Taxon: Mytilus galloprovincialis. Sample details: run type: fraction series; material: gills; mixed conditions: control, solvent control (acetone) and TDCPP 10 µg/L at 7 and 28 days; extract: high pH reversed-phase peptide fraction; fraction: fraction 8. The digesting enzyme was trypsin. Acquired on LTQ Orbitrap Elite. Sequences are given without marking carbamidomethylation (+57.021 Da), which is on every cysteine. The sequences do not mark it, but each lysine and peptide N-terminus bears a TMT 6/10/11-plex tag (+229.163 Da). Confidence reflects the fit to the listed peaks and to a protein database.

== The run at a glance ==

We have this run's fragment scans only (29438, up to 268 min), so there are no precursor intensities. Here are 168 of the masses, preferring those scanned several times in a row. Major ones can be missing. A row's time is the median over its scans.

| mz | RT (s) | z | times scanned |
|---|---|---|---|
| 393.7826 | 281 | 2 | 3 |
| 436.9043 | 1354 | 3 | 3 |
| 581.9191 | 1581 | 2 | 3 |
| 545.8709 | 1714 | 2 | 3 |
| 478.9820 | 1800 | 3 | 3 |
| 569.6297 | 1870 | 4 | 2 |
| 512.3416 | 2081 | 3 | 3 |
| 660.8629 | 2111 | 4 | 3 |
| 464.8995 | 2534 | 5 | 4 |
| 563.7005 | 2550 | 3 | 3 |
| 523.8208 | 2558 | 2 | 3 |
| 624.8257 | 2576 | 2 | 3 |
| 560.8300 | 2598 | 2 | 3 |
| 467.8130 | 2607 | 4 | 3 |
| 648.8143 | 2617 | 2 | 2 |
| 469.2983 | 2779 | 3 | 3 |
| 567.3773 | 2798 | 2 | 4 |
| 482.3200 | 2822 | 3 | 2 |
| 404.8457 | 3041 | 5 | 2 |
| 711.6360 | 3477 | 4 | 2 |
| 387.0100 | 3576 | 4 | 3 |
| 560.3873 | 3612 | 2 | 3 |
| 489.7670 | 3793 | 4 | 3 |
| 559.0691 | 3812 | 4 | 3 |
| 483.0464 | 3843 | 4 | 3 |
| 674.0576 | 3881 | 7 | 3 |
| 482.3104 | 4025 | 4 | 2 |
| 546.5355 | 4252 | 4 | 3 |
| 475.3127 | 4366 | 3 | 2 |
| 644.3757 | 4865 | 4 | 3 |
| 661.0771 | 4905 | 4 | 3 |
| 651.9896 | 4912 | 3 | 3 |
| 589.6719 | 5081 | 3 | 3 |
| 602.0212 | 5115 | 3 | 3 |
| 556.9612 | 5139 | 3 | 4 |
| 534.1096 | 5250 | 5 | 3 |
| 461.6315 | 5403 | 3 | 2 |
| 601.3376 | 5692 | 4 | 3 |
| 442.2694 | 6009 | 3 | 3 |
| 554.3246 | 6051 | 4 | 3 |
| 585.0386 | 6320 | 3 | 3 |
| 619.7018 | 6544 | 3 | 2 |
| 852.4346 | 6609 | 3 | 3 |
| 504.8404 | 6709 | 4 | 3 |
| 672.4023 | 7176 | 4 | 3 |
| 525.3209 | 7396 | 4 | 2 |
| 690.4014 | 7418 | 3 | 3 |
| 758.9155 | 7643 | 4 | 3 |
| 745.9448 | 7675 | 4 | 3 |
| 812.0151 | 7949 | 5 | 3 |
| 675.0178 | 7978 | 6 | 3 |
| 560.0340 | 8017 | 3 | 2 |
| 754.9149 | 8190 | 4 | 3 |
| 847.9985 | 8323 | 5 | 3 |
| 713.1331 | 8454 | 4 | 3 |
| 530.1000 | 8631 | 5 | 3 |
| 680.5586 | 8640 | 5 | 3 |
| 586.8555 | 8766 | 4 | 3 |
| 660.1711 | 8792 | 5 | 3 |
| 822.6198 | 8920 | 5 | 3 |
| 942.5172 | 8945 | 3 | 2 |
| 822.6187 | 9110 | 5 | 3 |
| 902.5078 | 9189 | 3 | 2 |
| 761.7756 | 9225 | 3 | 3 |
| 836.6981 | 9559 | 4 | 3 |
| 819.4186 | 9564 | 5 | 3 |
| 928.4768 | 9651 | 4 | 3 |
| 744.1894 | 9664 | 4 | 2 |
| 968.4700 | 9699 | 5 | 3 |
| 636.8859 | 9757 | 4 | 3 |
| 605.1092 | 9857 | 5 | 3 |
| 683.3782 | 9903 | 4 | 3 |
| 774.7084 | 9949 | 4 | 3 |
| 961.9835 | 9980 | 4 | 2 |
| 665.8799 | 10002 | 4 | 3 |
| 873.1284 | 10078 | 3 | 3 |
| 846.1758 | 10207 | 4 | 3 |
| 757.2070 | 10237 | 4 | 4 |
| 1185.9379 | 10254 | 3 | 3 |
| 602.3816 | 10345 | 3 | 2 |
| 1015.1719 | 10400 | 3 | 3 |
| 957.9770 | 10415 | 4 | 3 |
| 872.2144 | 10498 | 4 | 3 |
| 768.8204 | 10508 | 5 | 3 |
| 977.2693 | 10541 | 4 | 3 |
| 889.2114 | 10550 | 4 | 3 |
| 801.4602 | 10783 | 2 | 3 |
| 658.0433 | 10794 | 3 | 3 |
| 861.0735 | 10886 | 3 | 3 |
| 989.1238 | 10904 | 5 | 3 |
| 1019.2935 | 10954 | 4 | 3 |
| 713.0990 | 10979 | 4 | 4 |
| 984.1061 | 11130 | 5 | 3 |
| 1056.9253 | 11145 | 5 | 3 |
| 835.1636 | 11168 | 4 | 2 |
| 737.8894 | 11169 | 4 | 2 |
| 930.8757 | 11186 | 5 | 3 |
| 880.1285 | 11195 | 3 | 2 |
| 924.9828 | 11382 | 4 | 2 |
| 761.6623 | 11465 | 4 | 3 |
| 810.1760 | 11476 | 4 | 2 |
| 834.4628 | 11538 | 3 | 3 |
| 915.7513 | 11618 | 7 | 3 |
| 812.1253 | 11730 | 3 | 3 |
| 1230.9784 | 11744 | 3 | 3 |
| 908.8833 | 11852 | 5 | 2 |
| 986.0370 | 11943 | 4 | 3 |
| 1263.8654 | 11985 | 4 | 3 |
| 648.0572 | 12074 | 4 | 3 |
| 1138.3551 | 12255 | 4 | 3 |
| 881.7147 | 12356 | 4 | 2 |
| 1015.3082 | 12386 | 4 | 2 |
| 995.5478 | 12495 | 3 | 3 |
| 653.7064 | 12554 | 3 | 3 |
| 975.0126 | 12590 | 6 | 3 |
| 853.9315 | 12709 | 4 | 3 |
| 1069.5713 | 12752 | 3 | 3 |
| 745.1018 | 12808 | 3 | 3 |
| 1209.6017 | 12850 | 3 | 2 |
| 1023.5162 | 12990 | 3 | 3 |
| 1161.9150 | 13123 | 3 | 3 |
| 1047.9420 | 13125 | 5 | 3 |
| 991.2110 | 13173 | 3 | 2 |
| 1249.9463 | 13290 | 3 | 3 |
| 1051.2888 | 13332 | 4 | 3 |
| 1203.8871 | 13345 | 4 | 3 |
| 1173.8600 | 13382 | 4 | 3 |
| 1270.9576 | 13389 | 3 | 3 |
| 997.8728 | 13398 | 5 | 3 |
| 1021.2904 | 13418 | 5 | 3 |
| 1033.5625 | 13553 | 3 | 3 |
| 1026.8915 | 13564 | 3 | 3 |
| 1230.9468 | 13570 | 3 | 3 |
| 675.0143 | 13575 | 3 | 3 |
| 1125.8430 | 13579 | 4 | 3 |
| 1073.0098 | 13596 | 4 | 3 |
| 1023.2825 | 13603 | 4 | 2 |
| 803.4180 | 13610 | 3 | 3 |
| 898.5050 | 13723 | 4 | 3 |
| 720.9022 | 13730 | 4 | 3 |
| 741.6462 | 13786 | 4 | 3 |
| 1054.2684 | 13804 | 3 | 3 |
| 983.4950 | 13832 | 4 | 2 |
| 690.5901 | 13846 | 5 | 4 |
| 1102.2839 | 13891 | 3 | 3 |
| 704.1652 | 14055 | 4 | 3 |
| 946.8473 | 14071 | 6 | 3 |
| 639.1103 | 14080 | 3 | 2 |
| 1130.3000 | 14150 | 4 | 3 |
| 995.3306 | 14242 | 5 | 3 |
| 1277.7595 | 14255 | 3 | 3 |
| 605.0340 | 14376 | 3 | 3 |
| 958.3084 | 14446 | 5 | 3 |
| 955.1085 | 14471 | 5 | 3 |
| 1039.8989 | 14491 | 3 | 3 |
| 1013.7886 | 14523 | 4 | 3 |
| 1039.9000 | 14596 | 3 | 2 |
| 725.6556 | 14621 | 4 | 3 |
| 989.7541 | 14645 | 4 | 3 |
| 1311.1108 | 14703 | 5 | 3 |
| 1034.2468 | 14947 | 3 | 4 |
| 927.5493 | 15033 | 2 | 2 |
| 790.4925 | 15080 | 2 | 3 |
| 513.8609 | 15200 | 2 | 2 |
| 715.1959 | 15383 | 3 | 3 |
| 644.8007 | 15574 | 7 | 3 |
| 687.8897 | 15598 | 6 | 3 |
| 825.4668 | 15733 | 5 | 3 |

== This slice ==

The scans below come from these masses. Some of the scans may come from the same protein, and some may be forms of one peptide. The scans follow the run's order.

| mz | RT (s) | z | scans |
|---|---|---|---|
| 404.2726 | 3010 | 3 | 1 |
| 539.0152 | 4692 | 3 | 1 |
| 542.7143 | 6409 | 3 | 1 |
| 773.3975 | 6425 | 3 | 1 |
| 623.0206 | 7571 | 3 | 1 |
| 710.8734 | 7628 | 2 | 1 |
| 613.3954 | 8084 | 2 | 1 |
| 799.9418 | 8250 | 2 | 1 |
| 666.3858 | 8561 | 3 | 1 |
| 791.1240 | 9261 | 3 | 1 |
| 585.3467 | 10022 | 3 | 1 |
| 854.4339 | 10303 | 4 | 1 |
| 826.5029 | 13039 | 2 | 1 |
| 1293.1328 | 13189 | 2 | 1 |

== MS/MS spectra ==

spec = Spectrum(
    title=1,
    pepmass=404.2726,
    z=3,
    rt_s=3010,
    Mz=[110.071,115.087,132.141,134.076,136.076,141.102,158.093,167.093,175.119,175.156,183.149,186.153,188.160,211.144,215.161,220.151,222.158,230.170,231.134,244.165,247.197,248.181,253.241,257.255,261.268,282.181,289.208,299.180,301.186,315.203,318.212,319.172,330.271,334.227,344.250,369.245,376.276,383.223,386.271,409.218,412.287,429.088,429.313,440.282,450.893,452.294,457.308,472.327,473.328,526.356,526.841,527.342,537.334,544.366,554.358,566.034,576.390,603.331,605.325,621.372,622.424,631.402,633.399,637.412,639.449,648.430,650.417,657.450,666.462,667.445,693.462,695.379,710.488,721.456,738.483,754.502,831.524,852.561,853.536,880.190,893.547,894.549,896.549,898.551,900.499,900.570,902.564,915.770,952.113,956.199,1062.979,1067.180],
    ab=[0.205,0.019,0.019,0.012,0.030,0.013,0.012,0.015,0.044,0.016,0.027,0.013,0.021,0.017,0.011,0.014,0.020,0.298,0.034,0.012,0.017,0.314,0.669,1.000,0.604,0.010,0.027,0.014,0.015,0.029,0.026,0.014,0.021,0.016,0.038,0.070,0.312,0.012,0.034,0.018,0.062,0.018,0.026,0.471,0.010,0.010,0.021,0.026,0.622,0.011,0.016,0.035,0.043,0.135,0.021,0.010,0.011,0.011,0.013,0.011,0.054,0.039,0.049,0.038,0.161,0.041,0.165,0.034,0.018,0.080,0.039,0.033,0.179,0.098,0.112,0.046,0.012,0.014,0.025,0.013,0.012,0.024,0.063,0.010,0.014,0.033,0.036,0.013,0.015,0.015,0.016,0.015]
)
Assigned peaks: 376.28 is y1, 473.33 is y2, 544.37 is y3, 657.45 is y4, 754.50 is y5, 386.27 is b1, 457.31 is b2, 554.36 is b3, 667.45 is b4, 334.23 is b4++, 738.48 is b5, 526.36 is y3-H2O, 527.34 is y3-NH3, 369.25 is y5-NH3++, 440.28 is b2-NH3, 220.15 is b2-H2O++, 537.33 is b3-NH3, 650.42 is b4-NH3, 721.46 is b5-NH3, 429.31 is a2, 639.45 is a4, 710.49 is a5, 282.18 is internal-APL, 230.17 is intact tag
Suggested sequence: RAPLAPK, 0.99
Source protein: Alpha-aminoadipic semialdehyde synthase (MGAL_10B066586, A0A8B6BGG4)

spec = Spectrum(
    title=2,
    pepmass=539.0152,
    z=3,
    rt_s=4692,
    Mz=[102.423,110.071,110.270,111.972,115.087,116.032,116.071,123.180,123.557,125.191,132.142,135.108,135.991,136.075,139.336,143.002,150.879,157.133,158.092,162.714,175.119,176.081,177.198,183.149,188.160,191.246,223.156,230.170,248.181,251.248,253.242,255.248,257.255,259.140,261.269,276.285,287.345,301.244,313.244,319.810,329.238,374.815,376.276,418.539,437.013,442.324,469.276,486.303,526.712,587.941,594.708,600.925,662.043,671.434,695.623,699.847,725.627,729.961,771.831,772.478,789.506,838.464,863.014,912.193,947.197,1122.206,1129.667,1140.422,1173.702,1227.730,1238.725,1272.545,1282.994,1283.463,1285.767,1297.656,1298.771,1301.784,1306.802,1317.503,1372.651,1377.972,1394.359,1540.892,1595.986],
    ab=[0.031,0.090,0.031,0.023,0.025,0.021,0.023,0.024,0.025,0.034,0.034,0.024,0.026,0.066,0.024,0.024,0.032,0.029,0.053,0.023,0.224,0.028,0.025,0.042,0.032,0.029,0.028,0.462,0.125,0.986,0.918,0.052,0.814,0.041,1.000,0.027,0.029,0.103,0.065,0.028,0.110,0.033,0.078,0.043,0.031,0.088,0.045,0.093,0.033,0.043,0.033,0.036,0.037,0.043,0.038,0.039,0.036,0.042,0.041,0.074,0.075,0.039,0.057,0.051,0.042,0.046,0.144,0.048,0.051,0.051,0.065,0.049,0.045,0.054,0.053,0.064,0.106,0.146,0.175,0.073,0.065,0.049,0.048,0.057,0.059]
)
Assigned peaks: 175.12 is y1, 486.30 is y4, 1173.70 is y8, 329.24 is b1, 442.32 is b2, 671.43 is b4, 772.48 is b5, 158.09 is y1-NH3, 259.14 is y2-NH3, 469.28 is y4-NH3, 301.24 is a1, 230.17 is intact tag
Suggested sequence: VLTQTKPITR, 0.90
Source protein: VWFA domain-containing protein (MGAL_10B015620, A0A8B6D4Z7)

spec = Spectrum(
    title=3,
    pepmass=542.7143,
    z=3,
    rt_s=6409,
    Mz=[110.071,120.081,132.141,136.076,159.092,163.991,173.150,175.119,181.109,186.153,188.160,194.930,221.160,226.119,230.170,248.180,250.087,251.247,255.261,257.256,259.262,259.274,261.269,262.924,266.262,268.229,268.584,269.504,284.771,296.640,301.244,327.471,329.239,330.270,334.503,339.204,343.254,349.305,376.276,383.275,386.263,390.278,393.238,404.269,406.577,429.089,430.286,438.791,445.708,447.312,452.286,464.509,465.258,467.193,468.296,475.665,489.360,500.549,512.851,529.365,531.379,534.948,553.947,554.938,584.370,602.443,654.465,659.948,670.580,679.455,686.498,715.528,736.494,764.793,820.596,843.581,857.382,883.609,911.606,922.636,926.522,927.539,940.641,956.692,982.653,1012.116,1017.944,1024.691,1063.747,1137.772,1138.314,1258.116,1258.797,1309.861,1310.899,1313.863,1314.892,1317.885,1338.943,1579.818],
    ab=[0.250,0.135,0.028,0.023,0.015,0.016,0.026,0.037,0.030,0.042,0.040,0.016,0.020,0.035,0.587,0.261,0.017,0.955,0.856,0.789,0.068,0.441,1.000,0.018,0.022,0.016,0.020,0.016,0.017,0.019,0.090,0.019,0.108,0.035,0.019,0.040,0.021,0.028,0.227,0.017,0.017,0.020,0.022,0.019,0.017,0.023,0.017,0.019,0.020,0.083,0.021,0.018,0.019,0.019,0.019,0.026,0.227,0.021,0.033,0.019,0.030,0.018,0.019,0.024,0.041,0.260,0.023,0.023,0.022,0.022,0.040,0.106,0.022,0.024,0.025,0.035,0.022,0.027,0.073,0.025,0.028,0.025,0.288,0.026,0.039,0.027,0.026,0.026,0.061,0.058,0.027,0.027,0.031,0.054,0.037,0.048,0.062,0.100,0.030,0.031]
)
Assigned peaks: 376.28 is y1, 489.36 is y2, 602.44 is y3, 715.53 is y4, 843.58 is y5, 940.64 is y6, 329.24 is b1, 686.50 is b2, 911.61 is b4, 1024.69 is b5, 512.85 is b5++, 1137.77 is b6, 383.28 is b3-H2O++, 301.24 is a1, 883.61 is a4, 230.17 is intact tag
Suggested sequence: VKPQIIIK, 0.99
Source protein: Enhancer of mRNA-decapping protein 4 (MGAL_10B064160, A0A8B6DVG0)

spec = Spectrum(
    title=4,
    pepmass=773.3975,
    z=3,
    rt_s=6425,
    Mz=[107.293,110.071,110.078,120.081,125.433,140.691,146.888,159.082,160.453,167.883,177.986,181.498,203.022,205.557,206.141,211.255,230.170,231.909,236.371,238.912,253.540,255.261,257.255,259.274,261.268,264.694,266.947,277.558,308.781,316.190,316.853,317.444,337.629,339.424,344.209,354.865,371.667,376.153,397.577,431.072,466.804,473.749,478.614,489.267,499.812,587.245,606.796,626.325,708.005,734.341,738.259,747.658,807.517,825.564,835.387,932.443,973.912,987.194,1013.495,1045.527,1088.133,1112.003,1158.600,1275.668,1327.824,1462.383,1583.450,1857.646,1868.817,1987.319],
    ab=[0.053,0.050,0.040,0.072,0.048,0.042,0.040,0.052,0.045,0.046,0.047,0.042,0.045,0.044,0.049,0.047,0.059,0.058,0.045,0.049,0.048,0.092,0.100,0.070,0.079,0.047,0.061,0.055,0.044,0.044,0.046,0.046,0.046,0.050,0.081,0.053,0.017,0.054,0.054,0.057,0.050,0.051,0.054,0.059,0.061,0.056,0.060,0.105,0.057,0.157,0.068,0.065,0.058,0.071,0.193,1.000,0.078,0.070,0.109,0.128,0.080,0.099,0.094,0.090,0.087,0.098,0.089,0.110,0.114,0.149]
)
Assigned peaks: 734.34 is y8, 835.39 is y9, 932.44 is y10, 1045.53 is y11, 1158.60 is y12, 489.27 is b2, 626.33 is b3, 1013.50 is b7, 110.07 is imm(H), 120.08 is imm(F), 230.17 is intact tag
Suggested sequence: QMHTTANFLLPTGGSPSSSR, 0.90
Source protein: ATP-citrate synthase (MGAL_10B008351, A0A8B6DV70)

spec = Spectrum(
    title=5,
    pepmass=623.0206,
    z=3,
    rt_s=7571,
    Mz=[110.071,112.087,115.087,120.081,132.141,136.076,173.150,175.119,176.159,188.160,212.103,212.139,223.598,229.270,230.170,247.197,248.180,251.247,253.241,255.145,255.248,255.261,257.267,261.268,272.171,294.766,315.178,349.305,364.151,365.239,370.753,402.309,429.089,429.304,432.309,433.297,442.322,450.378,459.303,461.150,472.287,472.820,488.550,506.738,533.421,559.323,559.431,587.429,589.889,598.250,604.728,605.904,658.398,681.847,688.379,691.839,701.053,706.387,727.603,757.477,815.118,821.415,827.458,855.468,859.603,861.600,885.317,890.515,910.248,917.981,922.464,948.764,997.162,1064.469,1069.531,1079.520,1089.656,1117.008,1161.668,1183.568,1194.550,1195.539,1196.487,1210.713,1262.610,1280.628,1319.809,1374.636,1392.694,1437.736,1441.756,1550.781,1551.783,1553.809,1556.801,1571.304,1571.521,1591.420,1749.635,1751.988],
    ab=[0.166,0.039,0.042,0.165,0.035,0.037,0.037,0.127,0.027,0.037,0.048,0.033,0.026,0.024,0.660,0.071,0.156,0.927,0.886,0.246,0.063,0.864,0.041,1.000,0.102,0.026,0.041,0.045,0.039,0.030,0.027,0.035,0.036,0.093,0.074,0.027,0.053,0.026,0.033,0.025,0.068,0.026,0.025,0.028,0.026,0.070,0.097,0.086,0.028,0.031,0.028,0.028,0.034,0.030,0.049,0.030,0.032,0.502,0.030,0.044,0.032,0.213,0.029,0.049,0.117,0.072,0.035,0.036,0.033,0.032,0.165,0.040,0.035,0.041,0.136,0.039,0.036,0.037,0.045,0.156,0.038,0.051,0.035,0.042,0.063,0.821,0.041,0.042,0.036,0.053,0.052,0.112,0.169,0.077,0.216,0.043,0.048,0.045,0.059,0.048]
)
Assigned peaks: 175.12 is y1, 272.17 is y2, 472.29 is y4, 559.32 is y5, 706.39 is y6, 821.42 is y7, 922.46 is y8, 1069.53 is y9, 1183.57 is y10, 1280.63 is y11, 587.43 is b1, 1161.67 is b6, 255.15 is y2-NH3, 688.38 is y6-H2O, 1262.61 is y11-H2O, 559.43 is a1, 364.15 is internal-FTD, 112.09 is imm(R-NH3), 120.08 is imm(F), 230.17 is intact tag
Suggested sequence: KPNFTDFSSLPR, 0.99
Source protein: Uncharacterized protein (MGAL_10B053203, A0A8B6FKL3)

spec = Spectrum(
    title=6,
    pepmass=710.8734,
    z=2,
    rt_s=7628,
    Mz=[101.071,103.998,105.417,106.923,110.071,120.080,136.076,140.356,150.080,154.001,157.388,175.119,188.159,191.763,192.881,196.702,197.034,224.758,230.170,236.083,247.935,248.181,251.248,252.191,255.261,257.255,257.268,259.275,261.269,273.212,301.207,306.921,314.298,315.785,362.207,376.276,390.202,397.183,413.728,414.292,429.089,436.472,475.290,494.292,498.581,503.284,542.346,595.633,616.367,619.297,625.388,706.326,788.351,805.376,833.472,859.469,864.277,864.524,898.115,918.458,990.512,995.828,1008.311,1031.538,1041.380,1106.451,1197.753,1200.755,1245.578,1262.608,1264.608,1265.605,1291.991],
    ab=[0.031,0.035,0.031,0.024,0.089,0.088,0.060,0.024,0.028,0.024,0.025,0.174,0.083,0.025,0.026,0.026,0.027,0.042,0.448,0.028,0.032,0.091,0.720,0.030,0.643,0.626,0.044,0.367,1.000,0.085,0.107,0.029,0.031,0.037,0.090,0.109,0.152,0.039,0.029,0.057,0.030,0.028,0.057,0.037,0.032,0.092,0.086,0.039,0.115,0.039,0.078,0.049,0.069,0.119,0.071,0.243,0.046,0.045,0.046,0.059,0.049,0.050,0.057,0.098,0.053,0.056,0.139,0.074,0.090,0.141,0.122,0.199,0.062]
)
Assigned peaks: 175.12 is y1, 619.30 is y5, 805.38 is y6, 918.46 is y7, 1031.54 is y8, 390.20 is b1, 503.28 is b2, 616.37 is b3, 859.47 is b5, 990.51 is b6, 788.35 is y6-NH3, 362.21 is a1, 475.29 is a2, 101.07 is imm(Q), 230.17 is intact tag
Suggested sequence: CIIWGMQQR, 0.99
Source protein: ATP-citrate synthase (MGAL_10B008351, A0A8B6DV70)

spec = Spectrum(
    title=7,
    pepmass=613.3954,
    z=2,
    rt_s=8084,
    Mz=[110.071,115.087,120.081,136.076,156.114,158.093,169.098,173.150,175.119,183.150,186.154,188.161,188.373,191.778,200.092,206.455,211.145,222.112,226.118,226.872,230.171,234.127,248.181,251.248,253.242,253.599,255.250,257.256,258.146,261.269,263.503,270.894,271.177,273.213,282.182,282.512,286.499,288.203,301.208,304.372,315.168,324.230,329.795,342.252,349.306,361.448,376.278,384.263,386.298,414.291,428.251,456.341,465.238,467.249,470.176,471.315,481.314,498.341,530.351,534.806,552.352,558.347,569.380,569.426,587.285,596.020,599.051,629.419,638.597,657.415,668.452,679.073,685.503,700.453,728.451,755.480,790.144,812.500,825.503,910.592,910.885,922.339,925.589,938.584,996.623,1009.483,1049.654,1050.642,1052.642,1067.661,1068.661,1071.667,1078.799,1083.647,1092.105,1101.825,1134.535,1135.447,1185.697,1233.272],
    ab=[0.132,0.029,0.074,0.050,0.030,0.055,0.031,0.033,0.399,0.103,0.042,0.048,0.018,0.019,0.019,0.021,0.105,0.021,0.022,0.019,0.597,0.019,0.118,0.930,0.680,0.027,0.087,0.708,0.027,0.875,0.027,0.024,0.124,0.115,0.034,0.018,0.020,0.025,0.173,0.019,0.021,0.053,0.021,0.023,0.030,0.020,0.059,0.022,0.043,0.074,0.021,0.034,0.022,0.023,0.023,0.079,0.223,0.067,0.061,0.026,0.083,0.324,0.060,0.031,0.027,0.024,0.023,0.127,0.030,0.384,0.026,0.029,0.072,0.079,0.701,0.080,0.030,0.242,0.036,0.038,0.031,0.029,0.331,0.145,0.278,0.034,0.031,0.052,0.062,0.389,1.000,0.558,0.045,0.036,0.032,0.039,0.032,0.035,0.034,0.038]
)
Assigned peaks: 175.12 is y1, 288.20 is y2, 498.34 is y4, 569.38 is y5, 668.45 is y6, 755.48 is y7, 812.50 is y8, 925.59 is y9, 301.21 is b1, 414.29 is b2, 471.32 is b3, 558.35 is b4, 657.42 is b5, 728.45 is b6, 825.50 is b7, 938.58 is b8, 158.09 is y1-NH3, 271.18 is y2-NH3, 384.26 is y3-NH3, 481.31 is y4-NH3, 552.35 is y5-NH3, 273.21 is a1, 386.30 is a2, 530.35 is a4, 629.42 is a5, 700.45 is a6, 910.59 is a8, 258.15 is internal-LGS, 282.18 is internal-APL, 315.17 is internal-GSVA, 324.23 is internal-PLL, 230.17 is intact tag
Suggested sequence: ALGSVAPLLR, 0.99
Source protein: BEACH-type PH domain-containing protein (MGAL_10B016791, A0A8B6HF22)

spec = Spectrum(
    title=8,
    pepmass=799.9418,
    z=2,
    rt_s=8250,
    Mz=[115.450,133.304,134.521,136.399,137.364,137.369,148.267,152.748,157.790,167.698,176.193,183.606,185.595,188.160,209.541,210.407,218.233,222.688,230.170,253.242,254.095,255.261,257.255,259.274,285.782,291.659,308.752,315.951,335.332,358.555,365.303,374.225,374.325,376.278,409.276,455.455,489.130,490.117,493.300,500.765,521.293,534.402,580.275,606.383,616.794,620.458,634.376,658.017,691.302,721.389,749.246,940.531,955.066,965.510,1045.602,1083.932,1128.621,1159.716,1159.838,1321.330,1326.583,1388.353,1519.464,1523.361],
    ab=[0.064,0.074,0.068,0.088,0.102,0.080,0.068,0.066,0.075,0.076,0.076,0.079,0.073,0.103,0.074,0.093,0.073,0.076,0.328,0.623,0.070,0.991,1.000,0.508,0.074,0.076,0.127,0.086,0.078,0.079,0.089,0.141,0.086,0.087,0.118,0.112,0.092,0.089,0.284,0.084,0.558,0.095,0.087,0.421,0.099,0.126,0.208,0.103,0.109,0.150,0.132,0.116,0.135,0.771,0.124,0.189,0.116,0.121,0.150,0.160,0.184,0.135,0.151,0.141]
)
Assigned peaks: 376.28 is y1, 721.39 is y4, 965.51 is y6, 374.23 is b2, 521.29 is b3, 634.38 is b4, 493.30 is a3, 606.38 is a4, 230.17 is intact tag
Suggested sequence: GSFIPFGCQK, 0.95
Source protein: Ig-like domain-containing protein (MGAL_10B006191, A0A8B6BVF8)

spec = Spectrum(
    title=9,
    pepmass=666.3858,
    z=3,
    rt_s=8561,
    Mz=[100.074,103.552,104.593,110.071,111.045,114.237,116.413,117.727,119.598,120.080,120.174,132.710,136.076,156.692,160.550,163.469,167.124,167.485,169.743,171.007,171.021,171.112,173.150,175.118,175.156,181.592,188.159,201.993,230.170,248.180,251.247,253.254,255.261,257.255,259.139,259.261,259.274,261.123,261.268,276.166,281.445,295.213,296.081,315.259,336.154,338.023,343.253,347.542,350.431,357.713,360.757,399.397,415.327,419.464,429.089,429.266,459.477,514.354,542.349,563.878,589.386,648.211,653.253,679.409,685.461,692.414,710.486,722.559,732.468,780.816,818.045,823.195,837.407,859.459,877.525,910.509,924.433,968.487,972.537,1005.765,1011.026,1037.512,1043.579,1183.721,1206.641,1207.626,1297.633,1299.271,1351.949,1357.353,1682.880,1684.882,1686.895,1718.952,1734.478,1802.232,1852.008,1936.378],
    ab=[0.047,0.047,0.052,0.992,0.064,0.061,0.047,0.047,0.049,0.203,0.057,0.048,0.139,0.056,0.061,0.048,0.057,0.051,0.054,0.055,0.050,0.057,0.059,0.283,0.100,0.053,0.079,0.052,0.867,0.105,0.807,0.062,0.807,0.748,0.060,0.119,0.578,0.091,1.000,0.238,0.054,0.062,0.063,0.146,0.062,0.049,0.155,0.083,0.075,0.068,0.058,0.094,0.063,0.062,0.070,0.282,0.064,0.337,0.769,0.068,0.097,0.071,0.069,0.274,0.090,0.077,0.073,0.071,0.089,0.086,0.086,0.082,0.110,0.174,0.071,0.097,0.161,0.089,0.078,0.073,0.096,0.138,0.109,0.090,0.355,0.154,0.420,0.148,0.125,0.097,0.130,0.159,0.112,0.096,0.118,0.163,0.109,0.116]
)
Assigned peaks: 175.12 is y1, 837.41 is y6, 924.43 is y7, 1037.51 is y8, 1297.63 is y10, 343.25 is b1, 315.26 is a1, 120.08 is imm(F), 136.08 is imm(Y), 230.17 is intact tag
Suggested sequence: IKPYISFLNQCR, 0.75; or none of these, 0.25
Source protein: Translation initiation factor eIF2B subunit delta (MGAL_10B031346, A0A8B6C6H4), if the peptide is right

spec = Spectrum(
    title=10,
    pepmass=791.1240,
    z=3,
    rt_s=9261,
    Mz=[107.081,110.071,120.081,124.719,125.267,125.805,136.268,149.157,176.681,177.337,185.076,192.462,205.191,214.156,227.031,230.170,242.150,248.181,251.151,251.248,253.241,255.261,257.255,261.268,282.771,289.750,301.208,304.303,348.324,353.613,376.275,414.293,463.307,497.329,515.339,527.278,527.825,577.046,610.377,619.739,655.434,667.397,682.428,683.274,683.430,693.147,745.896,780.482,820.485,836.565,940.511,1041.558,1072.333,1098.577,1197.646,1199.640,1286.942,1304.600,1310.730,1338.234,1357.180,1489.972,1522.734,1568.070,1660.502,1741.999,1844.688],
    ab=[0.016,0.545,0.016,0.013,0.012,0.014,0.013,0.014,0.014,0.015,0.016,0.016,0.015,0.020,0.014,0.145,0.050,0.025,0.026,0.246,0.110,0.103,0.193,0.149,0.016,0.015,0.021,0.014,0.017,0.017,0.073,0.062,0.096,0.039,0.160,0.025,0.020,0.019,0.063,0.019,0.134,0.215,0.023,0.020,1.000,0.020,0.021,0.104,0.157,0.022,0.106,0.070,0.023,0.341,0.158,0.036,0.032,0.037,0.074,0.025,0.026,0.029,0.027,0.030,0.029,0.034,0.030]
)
Assigned peaks: 376.28 is y1, 463.31 is y2, 610.38 is y3, 667.40 is y4, 780.48 is y5, 940.51 is y6, 1041.56 is y7, 1098.58 is y8, 1197.65 is y9, 1310.73 is y10, 301.21 is b1, 414.29 is b2, 515.34 is b3, 683.43 is b5, 820.49 is b6, 497.33 is b3-H2O, 655.43 is a5, 214.16 is internal-LQ-CO, 242.15 is internal-LQ, 251.15 is internal-HL, 110.07 is imm(H), 120.08 is imm(F), 230.17 is intact tag
Suggested sequence: AITPAHLQIVGTCLGFSK, 0.99
Source protein: Death domain-containing protein (AM593_10463, A0A3R5Q5S8)

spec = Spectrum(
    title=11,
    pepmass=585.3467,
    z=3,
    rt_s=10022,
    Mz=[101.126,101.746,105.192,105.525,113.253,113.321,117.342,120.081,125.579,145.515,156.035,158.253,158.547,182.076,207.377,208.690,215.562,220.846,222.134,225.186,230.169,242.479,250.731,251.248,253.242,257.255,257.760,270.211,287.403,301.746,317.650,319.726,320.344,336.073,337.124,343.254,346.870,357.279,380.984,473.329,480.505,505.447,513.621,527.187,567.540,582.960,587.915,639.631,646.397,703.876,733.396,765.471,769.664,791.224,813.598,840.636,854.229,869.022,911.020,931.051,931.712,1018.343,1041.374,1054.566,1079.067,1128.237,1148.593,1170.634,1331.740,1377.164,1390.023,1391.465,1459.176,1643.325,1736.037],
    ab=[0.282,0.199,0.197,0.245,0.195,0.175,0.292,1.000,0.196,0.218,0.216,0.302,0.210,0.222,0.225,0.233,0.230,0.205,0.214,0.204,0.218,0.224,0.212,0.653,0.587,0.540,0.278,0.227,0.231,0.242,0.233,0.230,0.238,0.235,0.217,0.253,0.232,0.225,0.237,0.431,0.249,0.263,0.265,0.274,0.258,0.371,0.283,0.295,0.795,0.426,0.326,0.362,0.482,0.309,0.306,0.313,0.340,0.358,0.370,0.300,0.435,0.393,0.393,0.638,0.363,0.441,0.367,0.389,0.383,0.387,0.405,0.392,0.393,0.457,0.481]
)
Assigned peaks: no assignments
Suggested sequence: no confident match

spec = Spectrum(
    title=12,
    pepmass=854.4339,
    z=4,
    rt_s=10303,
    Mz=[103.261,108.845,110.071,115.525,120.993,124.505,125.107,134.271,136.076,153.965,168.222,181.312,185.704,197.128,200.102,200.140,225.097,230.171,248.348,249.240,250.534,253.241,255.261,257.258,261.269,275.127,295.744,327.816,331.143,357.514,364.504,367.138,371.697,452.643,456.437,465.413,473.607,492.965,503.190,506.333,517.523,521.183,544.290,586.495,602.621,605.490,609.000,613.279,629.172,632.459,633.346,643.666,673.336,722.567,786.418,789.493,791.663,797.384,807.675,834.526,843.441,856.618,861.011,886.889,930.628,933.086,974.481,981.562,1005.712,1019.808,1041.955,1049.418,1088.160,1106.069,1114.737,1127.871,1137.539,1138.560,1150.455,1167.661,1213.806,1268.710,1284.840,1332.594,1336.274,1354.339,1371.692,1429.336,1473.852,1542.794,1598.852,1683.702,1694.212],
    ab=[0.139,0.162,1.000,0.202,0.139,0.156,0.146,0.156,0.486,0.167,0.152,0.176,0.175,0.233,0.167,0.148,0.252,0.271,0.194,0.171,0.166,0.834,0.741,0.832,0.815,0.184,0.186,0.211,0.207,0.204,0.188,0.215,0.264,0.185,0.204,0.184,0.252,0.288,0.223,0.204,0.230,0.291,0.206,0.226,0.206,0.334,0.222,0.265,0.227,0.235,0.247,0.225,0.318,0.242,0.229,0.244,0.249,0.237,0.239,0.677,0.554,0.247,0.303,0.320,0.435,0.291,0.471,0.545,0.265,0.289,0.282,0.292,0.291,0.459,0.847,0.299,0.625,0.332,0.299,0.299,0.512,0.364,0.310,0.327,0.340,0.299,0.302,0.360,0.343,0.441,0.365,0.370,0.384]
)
Assigned peaks: 981.56 is y7, 1167.66 is y9, 1268.71 is y10, 1598.85 is y13, 1371.69 is y23++, 544.29 is b3, 673.34 is b4, 786.42 is b5, 843.44 is b6, 974.48 is b7, 1137.54 is b8, 331.14 is internal-ICG, 503.19 is internal-YSHD, 110.07 is imm(H), 136.08 is imm(Y), 230.17 is intact tag
Suggested sequence: ADQEIGMYSHDNIICGITSVAFSKSGR, 0.90
Source protein: Guanine nucleotide-binding protein G(I)/G(S)/G(T) subunit beta-1 (MGAL_10B085388, A0A8B6ERM7)

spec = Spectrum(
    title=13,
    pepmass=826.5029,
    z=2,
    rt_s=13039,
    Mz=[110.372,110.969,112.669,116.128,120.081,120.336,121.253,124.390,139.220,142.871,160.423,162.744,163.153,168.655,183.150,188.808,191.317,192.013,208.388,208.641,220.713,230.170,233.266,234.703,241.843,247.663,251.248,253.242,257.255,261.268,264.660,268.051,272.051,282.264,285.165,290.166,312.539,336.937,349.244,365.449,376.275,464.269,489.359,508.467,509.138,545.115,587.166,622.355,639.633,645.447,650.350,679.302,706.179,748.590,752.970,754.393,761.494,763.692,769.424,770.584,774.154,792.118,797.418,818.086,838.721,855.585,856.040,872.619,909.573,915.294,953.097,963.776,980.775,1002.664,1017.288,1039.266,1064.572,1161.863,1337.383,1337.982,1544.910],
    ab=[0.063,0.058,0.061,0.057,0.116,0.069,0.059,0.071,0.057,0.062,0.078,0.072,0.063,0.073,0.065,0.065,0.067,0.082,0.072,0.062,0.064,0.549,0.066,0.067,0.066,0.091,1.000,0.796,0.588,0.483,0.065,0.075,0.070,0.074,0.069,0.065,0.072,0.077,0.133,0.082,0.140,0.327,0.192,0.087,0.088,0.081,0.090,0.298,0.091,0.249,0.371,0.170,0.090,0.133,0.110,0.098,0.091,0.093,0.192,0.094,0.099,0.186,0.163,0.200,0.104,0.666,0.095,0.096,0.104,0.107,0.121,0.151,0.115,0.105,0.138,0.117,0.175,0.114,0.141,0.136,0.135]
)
Assigned peaks: 376.28 is y1, 489.36 is y2, 645.45 is y4, 855.59 is y6, 464.27 is b2, 650.35 is b3, 797.42 is b4, 1064.57 is b7, 349.24 is a1, 622.36 is a3, 769.42 is a4, 120.08 is imm(F), 230.17 is intact tag
Suggested sequence: FSWFPIGVLK, 0.99
Source protein: Alpha-aminoadipic semialdehyde synthase (MGAL_10B066586, A0A8B6BGG4)

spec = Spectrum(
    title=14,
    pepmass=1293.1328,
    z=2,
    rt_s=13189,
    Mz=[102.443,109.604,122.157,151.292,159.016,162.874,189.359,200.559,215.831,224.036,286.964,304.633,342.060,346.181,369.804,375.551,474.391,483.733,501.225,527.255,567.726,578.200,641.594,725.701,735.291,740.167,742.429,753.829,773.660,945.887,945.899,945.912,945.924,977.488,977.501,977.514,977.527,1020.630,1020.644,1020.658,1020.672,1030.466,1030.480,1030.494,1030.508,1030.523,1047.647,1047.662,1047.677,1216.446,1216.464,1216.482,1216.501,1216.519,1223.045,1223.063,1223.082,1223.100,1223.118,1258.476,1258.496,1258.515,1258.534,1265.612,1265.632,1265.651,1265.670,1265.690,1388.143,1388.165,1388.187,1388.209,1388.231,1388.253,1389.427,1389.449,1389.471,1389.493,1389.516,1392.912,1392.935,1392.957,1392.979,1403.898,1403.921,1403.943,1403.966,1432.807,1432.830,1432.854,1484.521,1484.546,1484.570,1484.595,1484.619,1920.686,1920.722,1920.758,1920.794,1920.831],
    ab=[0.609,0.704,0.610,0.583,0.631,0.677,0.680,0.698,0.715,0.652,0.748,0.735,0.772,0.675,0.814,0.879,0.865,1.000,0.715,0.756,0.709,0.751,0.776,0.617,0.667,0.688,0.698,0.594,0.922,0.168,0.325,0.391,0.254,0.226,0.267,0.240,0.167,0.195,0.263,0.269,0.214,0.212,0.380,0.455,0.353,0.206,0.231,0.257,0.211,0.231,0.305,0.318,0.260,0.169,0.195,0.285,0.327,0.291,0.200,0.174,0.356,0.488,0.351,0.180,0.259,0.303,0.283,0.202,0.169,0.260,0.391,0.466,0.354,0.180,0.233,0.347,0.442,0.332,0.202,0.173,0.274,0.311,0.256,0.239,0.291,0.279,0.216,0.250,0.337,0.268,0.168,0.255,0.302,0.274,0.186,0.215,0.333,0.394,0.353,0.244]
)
Assigned peaks: no assignments
Suggested sequence: no reliable match

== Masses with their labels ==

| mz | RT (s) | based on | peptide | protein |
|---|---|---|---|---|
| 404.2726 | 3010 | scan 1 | RAPLAPK | Alpha-aminoadipic semialdehyde synthase (A0A8B6BGG4) |
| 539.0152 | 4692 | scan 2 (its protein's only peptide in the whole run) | VLTQTKPITR | VWFA domain-containing protein (A0A8B6D4Z7) (rests on one peptide) |
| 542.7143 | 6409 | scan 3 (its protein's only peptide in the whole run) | VKPQIIIK | Enhancer of mRNA-decapping protein 4 (A0A8B6DVG0) (rests on one peptide) |
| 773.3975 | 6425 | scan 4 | QMHTTANFLLPTGGSPSSSR | ATP-citrate synthase (A0A8B6DV70) |
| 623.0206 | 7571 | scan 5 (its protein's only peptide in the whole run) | KPNFTDFSSLPR | Uncharacterized protein (A0A8B6FKL3) (rests on one peptide) |
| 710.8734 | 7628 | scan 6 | CIIWGMQQR | ATP-citrate synthase (A0A8B6DV70) |
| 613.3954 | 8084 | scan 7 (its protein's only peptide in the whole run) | ALGSVAPLLR | BEACH-type PH domain-containing protein (A0A8B6HF22) (rests on one peptide) |
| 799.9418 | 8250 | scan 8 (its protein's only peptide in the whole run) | GSFIPFGCQK | Ig-like domain-containing protein (A0A8B6BVF8) (rests on one peptide) |
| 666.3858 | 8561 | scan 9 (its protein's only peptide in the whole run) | IKPYISFLNQCR (uncertain) | Translation initiation factor eIF2B subunit delta (A0A8B6C6H4), if the peptide is right (rests on one peptide) |
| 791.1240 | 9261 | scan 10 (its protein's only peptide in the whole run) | AITPAHLQIVGTCLGFSK | Death domain-containing protein (A0A3R5Q5S8) (rests on one peptide) |
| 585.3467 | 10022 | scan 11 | not assigned | - |
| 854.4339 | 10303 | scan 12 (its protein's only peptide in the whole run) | ADQEIGMYSHDNIICGITSVAFSKSGR | Guanine nucleotide-binding protein G(I)/G(S)/G(T) subunit beta-1 (A0A8B6ERM7) (rests on one peptide) |
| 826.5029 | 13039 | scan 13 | FSWFPIGVLK | Alpha-aminoadipic semialdehyde synthase (A0A8B6BGG4) |
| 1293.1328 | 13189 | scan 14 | not assigned | - |

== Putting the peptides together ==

- Scans 1 and 13: 2 peptides of Alpha-aminoadipic semialdehyde synthase (MGAL_10B066586, A0A8B6BGG4). These scans cover residues 47-53 and 667-676 of its 943 residues.
- Scans 4 and 6: 2 peptides of ATP-citrate synthase (MGAL_10B008351, A0A8B6DV70). These scans cover residues 426-445 and 485-493 of its 1095 residues.